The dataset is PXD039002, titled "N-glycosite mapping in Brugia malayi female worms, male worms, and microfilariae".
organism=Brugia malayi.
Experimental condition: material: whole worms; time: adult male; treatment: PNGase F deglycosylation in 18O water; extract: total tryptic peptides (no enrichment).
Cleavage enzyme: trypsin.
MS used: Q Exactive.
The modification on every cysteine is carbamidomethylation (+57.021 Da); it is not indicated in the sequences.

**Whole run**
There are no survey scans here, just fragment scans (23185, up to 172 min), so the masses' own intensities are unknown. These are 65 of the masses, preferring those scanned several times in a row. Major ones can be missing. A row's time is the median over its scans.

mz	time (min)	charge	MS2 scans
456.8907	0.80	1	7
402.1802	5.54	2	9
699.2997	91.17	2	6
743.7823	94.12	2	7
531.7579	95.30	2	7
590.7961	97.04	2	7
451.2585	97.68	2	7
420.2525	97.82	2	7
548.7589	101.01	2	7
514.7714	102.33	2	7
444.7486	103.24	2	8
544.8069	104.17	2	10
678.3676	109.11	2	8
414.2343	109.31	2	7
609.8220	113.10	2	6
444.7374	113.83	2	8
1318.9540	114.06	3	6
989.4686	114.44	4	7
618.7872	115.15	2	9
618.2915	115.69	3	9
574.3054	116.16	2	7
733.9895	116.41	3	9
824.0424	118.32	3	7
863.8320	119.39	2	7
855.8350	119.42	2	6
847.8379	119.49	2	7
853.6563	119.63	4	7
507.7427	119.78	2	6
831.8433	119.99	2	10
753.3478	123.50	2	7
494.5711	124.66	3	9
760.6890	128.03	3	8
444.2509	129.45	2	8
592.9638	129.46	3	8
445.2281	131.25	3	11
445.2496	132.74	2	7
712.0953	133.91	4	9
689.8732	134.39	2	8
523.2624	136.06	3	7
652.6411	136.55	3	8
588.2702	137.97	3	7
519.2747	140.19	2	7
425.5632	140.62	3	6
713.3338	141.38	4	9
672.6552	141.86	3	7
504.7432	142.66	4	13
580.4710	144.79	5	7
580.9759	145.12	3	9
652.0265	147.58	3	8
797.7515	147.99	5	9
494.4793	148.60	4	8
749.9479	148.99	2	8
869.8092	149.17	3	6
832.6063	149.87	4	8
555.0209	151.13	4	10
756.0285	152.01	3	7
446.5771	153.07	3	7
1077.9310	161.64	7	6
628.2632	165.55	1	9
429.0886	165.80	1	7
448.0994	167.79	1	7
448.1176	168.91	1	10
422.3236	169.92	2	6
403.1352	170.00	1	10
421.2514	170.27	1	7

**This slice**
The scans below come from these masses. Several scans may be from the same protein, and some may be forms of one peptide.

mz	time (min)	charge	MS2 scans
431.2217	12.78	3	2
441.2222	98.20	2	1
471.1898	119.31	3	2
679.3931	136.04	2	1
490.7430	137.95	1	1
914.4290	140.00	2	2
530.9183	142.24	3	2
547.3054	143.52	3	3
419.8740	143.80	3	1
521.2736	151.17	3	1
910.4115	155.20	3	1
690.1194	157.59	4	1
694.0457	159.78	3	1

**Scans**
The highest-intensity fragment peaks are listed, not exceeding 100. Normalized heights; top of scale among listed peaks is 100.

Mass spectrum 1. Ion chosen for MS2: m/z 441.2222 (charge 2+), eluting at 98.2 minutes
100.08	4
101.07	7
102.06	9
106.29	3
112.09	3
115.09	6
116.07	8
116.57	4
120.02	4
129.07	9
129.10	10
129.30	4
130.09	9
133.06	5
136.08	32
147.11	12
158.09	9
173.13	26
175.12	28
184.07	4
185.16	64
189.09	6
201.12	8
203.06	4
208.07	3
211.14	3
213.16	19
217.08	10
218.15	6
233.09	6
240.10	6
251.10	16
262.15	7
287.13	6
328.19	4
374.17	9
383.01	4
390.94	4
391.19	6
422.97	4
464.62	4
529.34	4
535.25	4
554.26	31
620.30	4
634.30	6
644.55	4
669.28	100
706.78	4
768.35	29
Ion assignments: [(102.06, "imm(E)"), (112.09, "imm(R-NH3)"), (136.08, "imm(Y)"), (158.09, "y1-NH3"), (175.12, "y1"), (185.16, "a2"), (189.09, "int(SE-CO)"), (213.16, "b2"), (217.08, "int(SE)"), (233.09, "int(YS-H2O)"), (251.10, "int(YS)"), (287.13, "y2-NH3"), (328.19, "b3"), (374.17, "y3-NH3"), (391.19, "y3"), (554.26, "y4"), (669.28, "y5"), (768.35, "y6")]
Shortlist:
- IVDYSER: 98%

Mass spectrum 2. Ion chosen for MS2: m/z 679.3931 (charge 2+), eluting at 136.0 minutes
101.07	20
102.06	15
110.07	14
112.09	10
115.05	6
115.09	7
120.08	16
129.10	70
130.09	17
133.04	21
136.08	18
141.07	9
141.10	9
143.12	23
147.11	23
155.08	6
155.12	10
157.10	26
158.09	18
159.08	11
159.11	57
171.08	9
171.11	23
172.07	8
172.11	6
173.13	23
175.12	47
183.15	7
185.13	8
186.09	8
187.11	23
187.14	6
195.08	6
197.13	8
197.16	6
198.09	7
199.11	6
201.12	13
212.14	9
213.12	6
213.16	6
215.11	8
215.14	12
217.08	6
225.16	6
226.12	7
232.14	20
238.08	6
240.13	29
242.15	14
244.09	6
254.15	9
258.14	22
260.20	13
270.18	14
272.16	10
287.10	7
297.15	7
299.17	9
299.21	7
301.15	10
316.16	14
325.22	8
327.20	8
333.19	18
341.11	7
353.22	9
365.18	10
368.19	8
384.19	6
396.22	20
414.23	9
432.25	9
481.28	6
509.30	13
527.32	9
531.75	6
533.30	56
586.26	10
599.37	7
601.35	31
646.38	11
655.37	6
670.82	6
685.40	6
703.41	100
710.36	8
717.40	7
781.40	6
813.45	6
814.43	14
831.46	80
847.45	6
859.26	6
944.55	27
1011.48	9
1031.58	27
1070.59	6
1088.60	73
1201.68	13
Ion assignments: [(101.07, "imm(Q)"), (112.09, "imm(R-NH3)"), (129.10, "a2"), (141.07, "int(TG-H2O)"), (143.12, "int(IG-CO)"), (157.10, "b2"), (158.09, "y1-NH3"), (159.08, "int(TG)"), (171.11, "int(IG)"), (173.13, "int(SI-CO)"), (175.12, "y1"), (186.09, "int(QG)"), (187.14, "int(IT-CO)"), (197.13, "int(IT-H2O)"), (201.12, "int(SI)"), (213.16, "int(VI)"), (215.11, "y2-NH3"), (215.14, "int(IT)"), (232.14, "y2"), (240.13, "int(IGS-H2O)"), (242.15, "int(IQ)"), (254.15, "int(GIT-H2O)"), (258.14, "int(IGS)"), (270.18, "b3"), (272.16, "int(GIT)"), (299.17, "int(IQG)"), (299.21, "a4"), (316.16, "y3-NH3"), (327.20, "b4"), (333.19, "y3"), (396.22, "b5-H2O"), (414.23, "b5"), (432.25, "y4"), (509.30, "b6-H2O"), (527.32, "b6"), (533.30, "y5"), (601.35, "y12²⁺"), (655.37, "b7"), (685.40, "y7-H2O"), (703.41, "y7"), (813.45, "y8-H2O"), (814.43, "y8-NH3"), (831.46, "y8"), (944.55, "y9"), (1031.58, "y10"), (1070.59, "y11-H2O"), (1088.60, "y11"), (1201.68, "y12")]
Shortlist:
- GVIGSIQGITVTGR: 99%

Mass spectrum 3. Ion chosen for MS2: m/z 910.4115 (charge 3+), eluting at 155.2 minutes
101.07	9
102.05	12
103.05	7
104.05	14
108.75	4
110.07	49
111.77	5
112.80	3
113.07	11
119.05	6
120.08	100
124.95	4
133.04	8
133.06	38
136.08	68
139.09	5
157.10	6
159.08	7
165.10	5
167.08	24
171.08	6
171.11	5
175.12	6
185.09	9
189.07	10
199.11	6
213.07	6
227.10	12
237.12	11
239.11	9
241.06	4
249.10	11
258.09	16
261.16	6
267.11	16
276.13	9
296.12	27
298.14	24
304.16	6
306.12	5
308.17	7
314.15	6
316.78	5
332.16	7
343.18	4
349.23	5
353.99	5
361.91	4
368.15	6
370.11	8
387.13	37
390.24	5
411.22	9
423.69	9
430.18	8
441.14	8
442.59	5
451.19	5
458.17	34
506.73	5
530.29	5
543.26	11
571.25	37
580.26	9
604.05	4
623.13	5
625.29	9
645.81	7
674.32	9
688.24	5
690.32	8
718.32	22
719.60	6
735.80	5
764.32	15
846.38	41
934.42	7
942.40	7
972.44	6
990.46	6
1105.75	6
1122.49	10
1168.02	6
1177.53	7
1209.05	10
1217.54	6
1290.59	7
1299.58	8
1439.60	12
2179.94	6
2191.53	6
Ion assignments: [(101.07, "imm(Q)"), (102.05, "imm(E)"), (104.05, "imm(M)"), (110.07, "imm(H)"), (120.08, "imm(F)"), (133.04, "a1"), (133.06, "y1"), (136.08, "imm(Y)"), (157.10, "int(PS-CO)"), (159.08, "int(TG)"), (167.08, "int(PS-H2O)"), (171.11, "int(LG)"), (185.09, "int(PS)"), (189.07, "int(GM)"), (199.11, "int(PE-CO)"), (227.10, "int(PE)"), (239.11, "int(HE-CO)"), (249.10, "int(HE-H2O)"), (258.09, "b2"), (261.16, "int(LF)"), (267.11, "int(HE)"), (276.13, "int(FQ)"), (296.12, "y2"), (298.14, "int(PEA)"), (308.17, "int(GIH)"), (314.15, "int(PSF-H2O)"), (332.16, "int(PSF)"), (368.15, "int(HET)"), (387.13, "b3"), (411.22, "int(PEAL)"), (430.18, "a4"), (458.17, "b4"), (543.26, "a5"), (571.25, "b5"), (690.32, "a6"), (718.32, "b6"), (764.32, "y6"), (846.38, "b7"), (934.42, "y8"), (1122.49, "y10"), (1177.53, "b10"), (1209.05, "b22-NH3²⁺"), (1217.54, "b22²⁺"), (1439.60, "y13")]
Shortlist:
- CPEALFQPSFLGMESTGIHETTYN: 99%

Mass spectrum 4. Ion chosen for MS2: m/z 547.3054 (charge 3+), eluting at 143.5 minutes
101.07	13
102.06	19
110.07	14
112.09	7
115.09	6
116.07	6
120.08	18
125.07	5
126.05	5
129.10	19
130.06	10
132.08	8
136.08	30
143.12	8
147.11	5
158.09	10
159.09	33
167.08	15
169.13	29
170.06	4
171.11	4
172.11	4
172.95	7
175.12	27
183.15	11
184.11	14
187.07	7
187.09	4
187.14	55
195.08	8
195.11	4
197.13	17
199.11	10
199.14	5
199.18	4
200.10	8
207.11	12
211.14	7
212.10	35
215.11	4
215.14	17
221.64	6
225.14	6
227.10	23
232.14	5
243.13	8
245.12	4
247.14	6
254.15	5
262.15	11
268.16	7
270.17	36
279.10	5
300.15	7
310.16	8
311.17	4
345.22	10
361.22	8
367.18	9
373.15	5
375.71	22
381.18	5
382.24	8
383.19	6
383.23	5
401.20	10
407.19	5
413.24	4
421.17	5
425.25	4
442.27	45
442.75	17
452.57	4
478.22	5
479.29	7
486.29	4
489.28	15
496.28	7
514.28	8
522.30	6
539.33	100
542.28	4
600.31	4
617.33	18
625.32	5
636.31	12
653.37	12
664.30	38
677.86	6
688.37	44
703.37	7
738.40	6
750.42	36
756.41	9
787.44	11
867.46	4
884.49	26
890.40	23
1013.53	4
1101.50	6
Ion assignments: [(101.07, "imm(Q)"), (102.06, "imm(E)"), (112.09, "imm(R-NH3)"), (158.09, "y1-NH3"), (172.11, "y3-H2O²⁺"), (175.12, "y1"), (187.14, "a2"), (197.13, "b2-H2O"), (215.14, "b2"), (245.12, "y2-NH3"), (262.15, "y2"), (268.16, "int(PVA)"), (300.15, "int(IEG)"), (361.22, "y3"), (383.19, "b4-H2O"), (401.20, "b4"), (413.24, "int(IEGI)"), (442.75, "y8²⁺"), (486.29, "a5"), (489.28, "y4"), (496.28, "b5-H2O"), (514.28, "b5"), (600.31, "y5-NH3"), (617.33, "y5"), (688.37, "y6"), (738.40, "b7-H2O"), (756.41, "b7"), (787.44, "y7"), (867.46, "y8-NH3"), (884.49, "y8"), (1013.53, "y9")]
Shortlist:
- TIEGILEPVAQQVSR: 99%

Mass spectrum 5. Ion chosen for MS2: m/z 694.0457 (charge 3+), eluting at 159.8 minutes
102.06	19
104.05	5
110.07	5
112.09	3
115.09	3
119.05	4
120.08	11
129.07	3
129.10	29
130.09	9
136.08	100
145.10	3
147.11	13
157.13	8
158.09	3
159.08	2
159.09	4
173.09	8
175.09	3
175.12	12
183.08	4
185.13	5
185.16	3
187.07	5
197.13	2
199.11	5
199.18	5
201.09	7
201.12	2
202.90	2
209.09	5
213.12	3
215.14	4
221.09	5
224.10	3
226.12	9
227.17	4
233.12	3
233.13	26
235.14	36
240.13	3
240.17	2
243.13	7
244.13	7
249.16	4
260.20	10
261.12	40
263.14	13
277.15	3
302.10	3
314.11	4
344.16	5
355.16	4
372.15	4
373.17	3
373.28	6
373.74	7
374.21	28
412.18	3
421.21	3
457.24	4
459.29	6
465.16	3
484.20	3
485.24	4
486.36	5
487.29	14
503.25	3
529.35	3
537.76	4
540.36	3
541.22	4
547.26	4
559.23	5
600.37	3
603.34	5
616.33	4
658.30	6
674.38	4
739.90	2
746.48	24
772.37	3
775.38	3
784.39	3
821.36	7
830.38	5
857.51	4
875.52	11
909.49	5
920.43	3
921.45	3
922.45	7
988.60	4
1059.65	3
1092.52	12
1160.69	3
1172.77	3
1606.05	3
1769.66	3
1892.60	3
Ion assignments: [(102.06, "imm(E)"), (129.10, "y1-H2O"), (130.09, "y1-NH3"), (136.08, "imm(Y)"), (147.11, "y1"), (235.14, "a2"), (260.20, "y2"), (263.14, "b2"), (302.10, "int(GED)"), (355.16, "int(EDK-H2O)"), (373.17, "int(EDK)"), (373.28, "y3"), (373.74, "y6²⁺"), (374.21, "int(PYL)"), (465.16, "int(YGED)"), (486.36, "y4"), (487.29, "int(PYLI)"), (537.76, "b10-H2O²⁺"), (600.37, "int(PYLII)"), (746.48, "y6"), (821.36, "b7"), (857.51, "y7-H2O"), (875.52, "y7"), (909.49, "y16²⁺"), (920.43, "b8"), (988.60, "y8"), (1059.65, "y9"), (1092.52, "b10"), (1160.69, "y10")]
Shortlist:
- VYGEDKEVTAIEPYLIIK: 99%

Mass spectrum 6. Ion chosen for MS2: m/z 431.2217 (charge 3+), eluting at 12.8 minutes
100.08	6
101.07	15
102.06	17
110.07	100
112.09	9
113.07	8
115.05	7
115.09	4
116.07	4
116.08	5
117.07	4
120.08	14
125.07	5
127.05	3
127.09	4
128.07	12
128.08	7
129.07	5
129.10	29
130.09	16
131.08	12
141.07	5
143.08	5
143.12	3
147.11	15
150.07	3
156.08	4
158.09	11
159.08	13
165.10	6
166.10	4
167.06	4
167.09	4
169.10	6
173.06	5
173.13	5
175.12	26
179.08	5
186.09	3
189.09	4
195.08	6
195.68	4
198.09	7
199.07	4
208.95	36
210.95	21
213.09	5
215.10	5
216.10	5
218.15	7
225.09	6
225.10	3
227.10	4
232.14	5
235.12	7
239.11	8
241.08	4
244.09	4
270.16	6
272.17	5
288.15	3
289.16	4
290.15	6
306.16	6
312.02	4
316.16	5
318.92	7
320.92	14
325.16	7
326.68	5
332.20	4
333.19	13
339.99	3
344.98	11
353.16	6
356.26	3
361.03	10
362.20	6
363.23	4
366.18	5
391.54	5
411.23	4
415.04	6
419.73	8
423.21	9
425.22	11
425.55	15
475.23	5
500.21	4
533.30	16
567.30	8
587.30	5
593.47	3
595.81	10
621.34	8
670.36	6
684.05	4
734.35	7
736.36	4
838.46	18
Ion assignments: [(110.07, "imm(H)"), (112.09, "imm(R-NH3)"), (131.08, "a2"), (141.07, "b2-H2O"), (158.09, "y1-NH3"), (159.08, "b2"), (175.12, "y1"), (198.09, "b3-H2O"), (216.10, "b3"), (232.14, "y2"), (306.16, "int(HPA)"), (316.16, "y3-NH3"), (326.68, "y6-H2O²⁺"), (333.19, "y3"), (353.16, "int(GGTH)"), (362.20, "y7-H2O²⁺"), (419.73, "y8²⁺"), (425.22, "precursor-H2O³⁺"), (425.55, "precursor-H2O³⁺ M+1"), (533.30, "y5"), (567.30, "y11²⁺"), (587.30, "y12-NH3²⁺"), (595.81, "y12²⁺"), (670.36, "y6"), (838.46, "y8")]
Shortlist:
- TGGTHPAHTVTGR: 99%

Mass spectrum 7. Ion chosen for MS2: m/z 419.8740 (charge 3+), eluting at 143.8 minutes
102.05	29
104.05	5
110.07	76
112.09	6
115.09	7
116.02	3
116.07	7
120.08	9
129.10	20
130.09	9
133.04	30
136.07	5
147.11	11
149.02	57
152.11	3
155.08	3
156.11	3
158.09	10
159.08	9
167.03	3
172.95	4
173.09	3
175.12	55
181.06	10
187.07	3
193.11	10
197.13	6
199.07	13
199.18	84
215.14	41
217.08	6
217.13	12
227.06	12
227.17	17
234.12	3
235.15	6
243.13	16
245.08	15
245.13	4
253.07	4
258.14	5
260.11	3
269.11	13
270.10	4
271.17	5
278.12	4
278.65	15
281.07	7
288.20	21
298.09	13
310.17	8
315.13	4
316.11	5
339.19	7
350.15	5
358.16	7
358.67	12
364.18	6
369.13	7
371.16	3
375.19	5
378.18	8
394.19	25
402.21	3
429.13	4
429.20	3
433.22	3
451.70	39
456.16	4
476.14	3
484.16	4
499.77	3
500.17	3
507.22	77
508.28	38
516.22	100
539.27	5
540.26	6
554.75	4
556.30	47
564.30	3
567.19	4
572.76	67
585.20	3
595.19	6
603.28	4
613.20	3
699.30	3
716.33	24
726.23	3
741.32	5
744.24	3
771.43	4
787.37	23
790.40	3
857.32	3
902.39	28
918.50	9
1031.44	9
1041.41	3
Ion assignments: [(102.05, "imm(E)"), (104.05, "imm(M)"), (110.07, "imm(H)"), (112.09, "imm(R-NH3)"), (133.04, "imm(C(cam))"), (158.09, "y1-NH3"), (159.08, "int(DA-CO)"), (175.12, "y1"), (187.07, "int(DA)"), (199.18, "a2"), (215.14, "int(LE-CO)"), (217.08, "int(ED-CO)"), (217.13, "int(ML-CO)"), (227.06, "int(ED-H2O)"), (227.17, "b2"), (243.13, "int(LE)"), (245.08, "int(ED)"), (245.13, "int(ML)"), (269.11, "int(HM)"), (270.10, "int(CH-CO)"), (271.17, "y2-NH3"), (278.65, "y4²⁺"), (288.20, "y2"), (298.09, "int(CH)"), (316.11, "int(EDA)"), (350.15, "y5-NH3²⁺"), (358.16, "int(LED)"), (358.67, "y5²⁺"), (369.13, "int(ACH)"), (394.19, "y6²⁺"), (402.21, "y3-NH3"), (429.13, "int(CHM)"), (429.20, "int(LEDA)"), (451.70, "y7²⁺"), (476.14, "int(EDAC)"), (484.16, "int(DACH)"), (500.17, "int(ACHM)"), (507.22, "y8-H2O²⁺"), (516.22, "y8²⁺"), (539.27, "y4-NH3"), (556.30, "y4"), (572.76, "y9²⁺"), (699.30, "y5-NH3"), (716.33, "y5"), (787.37, "y6"), (902.39, "y7"), (1031.44, "y8")]
Shortlist:
- LLEDACHMLR: 99%

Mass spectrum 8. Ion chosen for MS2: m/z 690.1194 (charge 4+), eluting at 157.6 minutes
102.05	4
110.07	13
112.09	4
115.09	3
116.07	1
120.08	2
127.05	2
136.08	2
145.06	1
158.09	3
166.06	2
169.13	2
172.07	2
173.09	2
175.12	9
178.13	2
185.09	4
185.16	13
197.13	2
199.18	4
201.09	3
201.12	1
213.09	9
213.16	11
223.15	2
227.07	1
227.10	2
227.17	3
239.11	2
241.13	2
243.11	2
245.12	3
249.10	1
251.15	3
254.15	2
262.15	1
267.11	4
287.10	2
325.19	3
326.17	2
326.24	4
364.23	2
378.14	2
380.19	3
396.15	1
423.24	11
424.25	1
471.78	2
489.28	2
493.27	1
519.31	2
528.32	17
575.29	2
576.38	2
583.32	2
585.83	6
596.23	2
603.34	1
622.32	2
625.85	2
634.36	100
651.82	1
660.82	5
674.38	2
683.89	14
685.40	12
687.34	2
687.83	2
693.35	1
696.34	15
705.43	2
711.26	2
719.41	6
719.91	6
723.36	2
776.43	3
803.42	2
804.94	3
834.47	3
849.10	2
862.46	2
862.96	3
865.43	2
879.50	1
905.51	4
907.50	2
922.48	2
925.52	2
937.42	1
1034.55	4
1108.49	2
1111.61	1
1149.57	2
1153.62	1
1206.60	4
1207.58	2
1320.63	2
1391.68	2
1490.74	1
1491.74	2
Ion assignments: [(102.05, "imm(E)"), (110.07, "imm(H)"), (112.09, "imm(R-NH3)"), (158.09, "y1-NH3"), (169.13, "int(VP-CO)"), (172.07, "int(GN)"), (173.09, "int(EA-CO)"), (175.12, "y1"), (185.09, "int(PD-CO)"), (185.16, "a2"), (197.13, "int(VP)"), (199.18, "int(IL-CO)"), (201.09, "int(EA)"), (213.09, "int(PD)"), (213.16, "b2"), (223.15, "int(LH-CO)"), (227.17, "int(IL)"), (239.11, "int(HE-CO)"), (243.11, "int(GNA)"), (245.12, "y2-NH3"), (249.10, "int(HE-H2O)"), (251.15, "int(LH)"), (254.15, "int(PVG)"), (262.15, "y2"), (267.11, "int(HE)"), (287.10, "int(DGN)"), (325.19, "int(PVGA)"), (326.17, "int(PDL)"), (326.24, "b3"), (364.23, "int(ILH)"), (378.14, "int(HEE-H2O)"), (380.19, "int(LHE)"), (396.15, "int(HEE)"), (423.24, "y12³⁺"), (424.25, "int(PVGAV)"), (471.78, "y9²⁺"), (489.28, "y5"), (493.27, "int(ILHE)"), (519.31, "y10-H2O²⁺"), (528.32, "y10²⁺"), (575.29, "b10²⁺"), (576.38, "b5"), (583.32, "int(PDLTR)"), (585.83, "y11²⁺"), (625.85, "y12-NH3²⁺"), (634.36, "y12²⁺"), (651.82, "b12-H2O²⁺"), (660.82, "b12²⁺"), (683.89, "y13²⁺"), (685.40, "y7"), (687.34, "b13-H2O²⁺"), (687.83, "b13-NH3²⁺"), (696.34, "b13²⁺"), (705.43, "b6"), (719.41, "y14²⁺"), (719.91, "y14²⁺ M+1"), (776.43, "y15²⁺"), (804.94, "y16²⁺"), (834.47, "b7"), (849.10, "y24³⁺"), (862.46, "y17²⁺"), (862.96, "y17²⁺ M+1"), (905.51, "b8"), (925.52, "y9-NH3"), (1034.55, "b9"), (1149.57, "b10"), (1153.62, "y11-NH3"), (1206.60, "b11"), (1320.63, "b12"), (1391.68, "b13"), (1490.74, "b14"), (1491.74, "b14 M+1")]
Shortlist:
- LVILHEEAEDGNAVPDLTRPVGAVSR: 99%

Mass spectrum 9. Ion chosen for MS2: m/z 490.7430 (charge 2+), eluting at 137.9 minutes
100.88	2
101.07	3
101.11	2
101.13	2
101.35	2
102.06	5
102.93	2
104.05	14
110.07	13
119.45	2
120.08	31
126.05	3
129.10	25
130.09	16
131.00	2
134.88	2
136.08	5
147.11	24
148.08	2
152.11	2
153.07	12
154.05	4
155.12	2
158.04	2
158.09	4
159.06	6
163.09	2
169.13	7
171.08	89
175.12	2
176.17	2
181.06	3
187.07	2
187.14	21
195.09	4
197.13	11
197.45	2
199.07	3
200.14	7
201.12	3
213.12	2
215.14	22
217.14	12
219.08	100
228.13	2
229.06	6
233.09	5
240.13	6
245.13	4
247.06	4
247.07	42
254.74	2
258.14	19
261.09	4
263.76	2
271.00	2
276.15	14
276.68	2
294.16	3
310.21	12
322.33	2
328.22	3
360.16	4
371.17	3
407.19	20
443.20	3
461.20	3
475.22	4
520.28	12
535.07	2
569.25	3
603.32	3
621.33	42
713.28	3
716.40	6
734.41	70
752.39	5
Ion assignments: [(101.11, "imm(K)"), (102.06, "imm(E)"), (104.05, "imm(M)"), (129.10, "y1-H2O"), (130.09, "y1-NH3"), (147.11, "y1"), (187.14, "int(LT-CO)"), (197.13, "int(LT-H2O)"), (215.14, "int(LT)"), (217.14, "int(ML-CO)"), (219.08, "a2"), (229.06, "b2-H2O"), (233.09, "int(ME-CO)"), (245.13, "int(ML)"), (247.07, "b2"), (258.14, "y2-H2O"), (261.09, "int(ME)"), (276.15, "y2"), (310.21, "int(LTL-H2O)"), (328.22, "int(LTL)"), (360.16, "b3"), (407.19, "y3"), (443.20, "b4-H2O"), (461.20, "b4"), (475.22, "int(TLME)"), (520.28, "y4"), (603.32, "y5-H2O"), (621.33, "y5"), (716.40, "y6-H2O"), (734.41, "y6")]
Shortlist:
- DMLTLMEK: 99%

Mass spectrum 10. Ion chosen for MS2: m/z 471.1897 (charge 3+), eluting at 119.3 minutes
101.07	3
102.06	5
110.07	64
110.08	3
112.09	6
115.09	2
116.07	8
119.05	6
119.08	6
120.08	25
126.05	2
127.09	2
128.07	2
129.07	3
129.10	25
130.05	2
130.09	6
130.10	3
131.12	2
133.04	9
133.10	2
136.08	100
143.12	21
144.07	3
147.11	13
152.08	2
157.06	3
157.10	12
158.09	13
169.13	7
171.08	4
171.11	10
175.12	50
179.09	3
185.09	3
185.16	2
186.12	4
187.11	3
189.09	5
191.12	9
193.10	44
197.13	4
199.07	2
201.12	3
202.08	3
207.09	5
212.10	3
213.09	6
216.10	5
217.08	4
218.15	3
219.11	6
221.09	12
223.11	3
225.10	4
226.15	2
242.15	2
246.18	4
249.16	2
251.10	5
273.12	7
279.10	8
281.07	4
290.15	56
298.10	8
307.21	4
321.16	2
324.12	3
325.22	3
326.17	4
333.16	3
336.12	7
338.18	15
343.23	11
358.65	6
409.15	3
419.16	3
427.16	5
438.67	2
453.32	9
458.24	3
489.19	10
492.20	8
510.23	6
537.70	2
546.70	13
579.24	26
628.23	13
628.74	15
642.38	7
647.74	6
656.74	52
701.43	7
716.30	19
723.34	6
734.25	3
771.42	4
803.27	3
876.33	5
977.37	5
Ion assignments: [(110.07, "imm(H)"), (112.09, "imm(R-NH3)"), (129.10, "a2"), (133.04, "imm(C(cam))"), (136.08, "imm(Y)"), (157.10, "b2"), (158.09, "y1-NH3"), (175.12, "y1"), (189.09, "int(DT-CO)"), (193.10, "int(GY-CO)"), (199.07, "int(DT-H2O)"), (207.09, "int(HS-H2O)"), (217.08, "int(DT)"), (221.09, "int(GY)"), (225.10, "int(HS)"), (251.10, "int(YD-CO)"), (273.12, "y2-NH3"), (279.10, "int(YD)"), (290.15, "y2"), (298.10, "int(CH)"), (336.12, "int(GYD)"), (358.65, "y6²⁺"), (419.16, "y10³⁺"), (427.16, "int(HSSD)"), (438.67, "y7²⁺"), (489.19, "y8²⁺"), (492.20, "y4"), (537.70, "y9-H2O²⁺"), (546.70, "y9²⁺"), (579.24, "y5"), (628.23, "y10²⁺"), (628.74, "y10²⁺ M+1"), (647.74, "y11-H2O²⁺"), (656.74, "y11²⁺"), (716.30, "y6"), (876.33, "y7"), (977.37, "y8")]
Shortlist:
- VGYDTCHSSDDR: 99%

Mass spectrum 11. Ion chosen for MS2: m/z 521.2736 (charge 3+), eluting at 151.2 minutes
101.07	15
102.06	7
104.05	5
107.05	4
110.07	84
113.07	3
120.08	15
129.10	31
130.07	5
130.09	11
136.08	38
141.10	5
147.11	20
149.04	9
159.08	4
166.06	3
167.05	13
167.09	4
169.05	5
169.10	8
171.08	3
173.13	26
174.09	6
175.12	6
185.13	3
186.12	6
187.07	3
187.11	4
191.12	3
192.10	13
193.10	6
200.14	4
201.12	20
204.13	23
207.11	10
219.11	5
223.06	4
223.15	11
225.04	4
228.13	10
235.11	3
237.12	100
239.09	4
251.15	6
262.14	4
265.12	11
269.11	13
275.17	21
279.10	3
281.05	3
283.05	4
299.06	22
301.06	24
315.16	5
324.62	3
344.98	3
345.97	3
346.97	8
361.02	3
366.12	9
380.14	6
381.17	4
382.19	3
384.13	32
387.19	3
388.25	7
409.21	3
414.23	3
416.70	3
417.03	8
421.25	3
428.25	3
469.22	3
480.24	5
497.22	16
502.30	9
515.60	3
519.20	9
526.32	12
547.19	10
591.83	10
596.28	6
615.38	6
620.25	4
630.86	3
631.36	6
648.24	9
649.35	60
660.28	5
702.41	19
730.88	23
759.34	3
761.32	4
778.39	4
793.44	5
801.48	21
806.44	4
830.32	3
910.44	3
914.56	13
Ion assignments: [(104.05, "imm(M)"), (110.07, "imm(H)"), (129.10, "y1-H2O"), (130.09, "y1-NH3"), (136.08, "imm(Y)"), (147.11, "y1"), (173.13, "int(SL-CO)"), (185.13, "int(IA)"), (186.12, "y2-H2O"), (187.11, "y2-NH3"), (200.14, "int(LN-CO)"), (201.12, "int(SL)"), (204.13, "y2"), (223.15, "int(HI-CO)"), (228.13, "int(LN)"), (237.12, "a2"), (251.15, "int(HI)"), (265.12, "b2"), (269.11, "int(MH)"), (275.17, "y3"), (279.10, "int(YD)"), (315.16, "int(SLN)"), (324.62, "b5²⁺"), (380.14, "b3"), (381.17, "b6²⁺"), (382.19, "int(MHI)"), (384.13, "int(DMH)"), (388.25, "y4"), (414.23, "int(VSLN)"), (428.25, "int(SLNI)"), (497.22, "int(DMHI)"), (502.30, "y5"), (515.60, "precursor-NH3³⁺"), (526.32, "y10²⁺"), (547.19, "int(YDMH)"), (591.83, "y11²⁺"), (615.38, "y6"), (620.25, "a5"), (648.24, "b5"), (649.35, "y12²⁺"), (702.41, "y7"), (730.88, "y13²⁺"), (761.32, "b6"), (801.48, "y8"), (914.56, "y9")]
Shortlist:
- TYDMHIVSLNIAGK: 99%

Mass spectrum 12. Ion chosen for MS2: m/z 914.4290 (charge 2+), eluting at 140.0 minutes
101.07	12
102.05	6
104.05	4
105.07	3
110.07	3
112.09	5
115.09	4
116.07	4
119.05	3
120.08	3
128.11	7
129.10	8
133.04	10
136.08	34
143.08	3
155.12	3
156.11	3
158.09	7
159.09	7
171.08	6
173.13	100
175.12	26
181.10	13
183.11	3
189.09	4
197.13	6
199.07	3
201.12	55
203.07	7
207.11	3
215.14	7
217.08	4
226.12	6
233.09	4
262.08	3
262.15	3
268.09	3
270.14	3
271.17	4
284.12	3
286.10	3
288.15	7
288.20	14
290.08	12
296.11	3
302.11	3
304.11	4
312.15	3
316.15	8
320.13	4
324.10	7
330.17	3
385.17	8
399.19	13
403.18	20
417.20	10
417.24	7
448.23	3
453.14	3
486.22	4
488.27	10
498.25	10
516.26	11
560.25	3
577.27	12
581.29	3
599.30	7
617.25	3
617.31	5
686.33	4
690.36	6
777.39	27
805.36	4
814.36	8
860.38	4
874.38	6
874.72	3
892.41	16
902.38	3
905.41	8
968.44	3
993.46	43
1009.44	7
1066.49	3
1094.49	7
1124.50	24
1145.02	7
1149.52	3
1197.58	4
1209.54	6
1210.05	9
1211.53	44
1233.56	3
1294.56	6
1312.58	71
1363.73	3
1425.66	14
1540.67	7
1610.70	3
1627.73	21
Ion assignments: [(102.05, "imm(E)"), (104.05, "imm(M)"), (112.09, "imm(R-NH3)"), (133.04, "imm(C(cam))"), (158.09, "y1-NH3"), (171.08, "int(TS-H2O)"), (173.13, "a2"), (175.12, "y1"), (183.11, "b2-H2O"), (189.09, "int(TS)"), (197.13, "int(IT-H2O)"), (199.07, "int(TD-H2O)"), (201.12, "b2"), (203.07, "int(SD)"), (215.14, "int(IT)"), (217.08, "int(TD)"), (262.08, "int(CE-CO)"), (270.14, "b3-H2O"), (271.17, "y2-NH3"), (286.10, "int(TDS-H2O)"), (288.15, "b3"), (288.20, "y2"), (290.08, "int(CE)"), (302.11, "int(TSM-H2O)"), (304.11, "int(TDS)"), (312.15, "int(DIT-H2O)"), (316.15, "int(SDI)"), (320.13, "int(TSM)"), (330.17, "int(DIT)"), (385.17, "b4-H2O"), (403.18, "b4"), (417.20, "int(SDIT)"), (417.24, "y3"), (488.27, "a5"), (498.25, "b5-H2O"), (516.26, "b5"), (560.25, "y4-NH3"), (577.27, "y4"), (599.30, "b6-H2O"), (617.31, "b6"), (686.33, "b7-H2O"), (690.36, "y5"), (777.39, "y6"), (805.36, "y14-H2O²⁺"), (814.36, "y14²⁺"), (892.41, "y7"), (905.41, "precursor-H2O²⁺"), (993.46, "y8"), (1124.50, "y9"), (1211.53, "y10"), (1233.56, "b12-H2O"), (1294.56, "y11-H2O"), (1312.58, "y11"), (1425.66, "y12"), (1610.70, "y14-NH3"), (1627.73, "y14")]
Shortlist:
- TVSDITSMTDSLCELR: 99%

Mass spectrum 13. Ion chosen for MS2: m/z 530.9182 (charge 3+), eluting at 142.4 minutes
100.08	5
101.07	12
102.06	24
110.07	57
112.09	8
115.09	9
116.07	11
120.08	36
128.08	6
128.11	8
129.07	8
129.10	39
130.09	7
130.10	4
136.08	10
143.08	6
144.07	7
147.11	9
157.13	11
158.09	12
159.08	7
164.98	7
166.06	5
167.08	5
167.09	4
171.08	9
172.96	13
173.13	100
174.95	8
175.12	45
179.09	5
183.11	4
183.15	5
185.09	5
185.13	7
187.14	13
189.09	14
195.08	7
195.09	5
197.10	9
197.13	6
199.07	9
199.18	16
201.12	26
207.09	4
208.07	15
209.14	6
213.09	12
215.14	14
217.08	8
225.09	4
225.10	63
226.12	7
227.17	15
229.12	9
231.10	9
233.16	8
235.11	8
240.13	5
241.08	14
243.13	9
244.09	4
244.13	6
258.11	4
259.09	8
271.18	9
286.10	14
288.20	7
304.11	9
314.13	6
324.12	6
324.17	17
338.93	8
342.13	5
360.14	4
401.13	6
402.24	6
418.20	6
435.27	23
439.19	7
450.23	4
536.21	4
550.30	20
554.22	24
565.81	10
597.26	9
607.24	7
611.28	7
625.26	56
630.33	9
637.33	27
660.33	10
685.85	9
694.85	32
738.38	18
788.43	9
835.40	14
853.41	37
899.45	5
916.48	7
Ion assignments: [(110.07, "imm(H)"), (112.09, "imm(R-NH3)"), (120.08, "imm(F)"), (158.09, "y1-NH3"), (175.12, "y1"), (197.10, "a2"), (207.09, "b2-H2O"), (225.10, "b2"), (271.18, "y2-NH3"), (286.10, "int(DTS-H2O)"), (288.20, "y2"), (304.11, "int(DTS)"), (324.17, "b3"), (418.20, "y7-H2O²⁺"), (435.27, "y3"), (439.19, "b4"), (536.21, "b5-H2O"), (550.30, "y4"), (554.22, "b5"), (597.26, "a6"), (607.24, "b6-H2O"), (625.26, "b6"), (637.33, "y5"), (738.38, "y6"), (835.40, "y7-H2O"), (853.41, "y7")]
Shortlist:
- SHVDDAIDTSDFIR: 99%
Probable second peptide in the scan: SLEETLQKEENLR, charge 3, m/z 530.28; its peaks: b2 201.12, y3 402.24, y5 660.33, y6 788.43, y7 916.48

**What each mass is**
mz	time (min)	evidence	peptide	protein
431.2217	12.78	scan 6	TGGTHPAHTVTGR	Vinculin (Q17162)
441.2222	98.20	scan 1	IVDYSER	Vinculin (Q17162)
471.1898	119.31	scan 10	VGYDTCHSSDDR	Vinculin (Q17162)
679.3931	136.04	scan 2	GVIGSIQGITVTGR	Bm5638 (A0A0J9XNP2)
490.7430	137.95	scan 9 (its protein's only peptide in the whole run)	DMLTLMEK	Bm10677 (A0A0J9Y055) (rests on one peptide)
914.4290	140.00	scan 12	TVSDITSMTDSLCELR	Vinculin (Q17162)
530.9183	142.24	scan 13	SHVDDAIDTSDFIR	Vinculin (Q17162)
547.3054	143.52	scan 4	TIEGILEPVAQQVSR	Vinculin (Q17162)
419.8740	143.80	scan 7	LLEDACHMLR	Vinculin (Q17162)
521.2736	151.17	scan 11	TYDMHIVSLNIAGK	Bm5638 (A0A0J9XNP2)
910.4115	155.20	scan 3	CPEALFQPSFLGMESTGIHETTYN	Actin (P90689)
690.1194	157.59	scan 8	LVILHEEAEDGNAVPDLTRPVGAVSR	a variant or close relative of Vinculin (Q17162)
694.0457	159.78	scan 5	VYGEDKEVTAIEPYLIIK	Bm5638 (A0A0J9XNP2)

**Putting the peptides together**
- Scans 1, 4, 6, 7, 8, 10, 12 and 13: 8 peptides of Vinculin (Q17162) or of its close relatives.
- Scans 2, 5 and 11: 3 peptides of Bm5638 (Bm5638, A0A0J9XNP2). These scans cover residues 19-32, 60-77 and 105-118 of its 126 residues.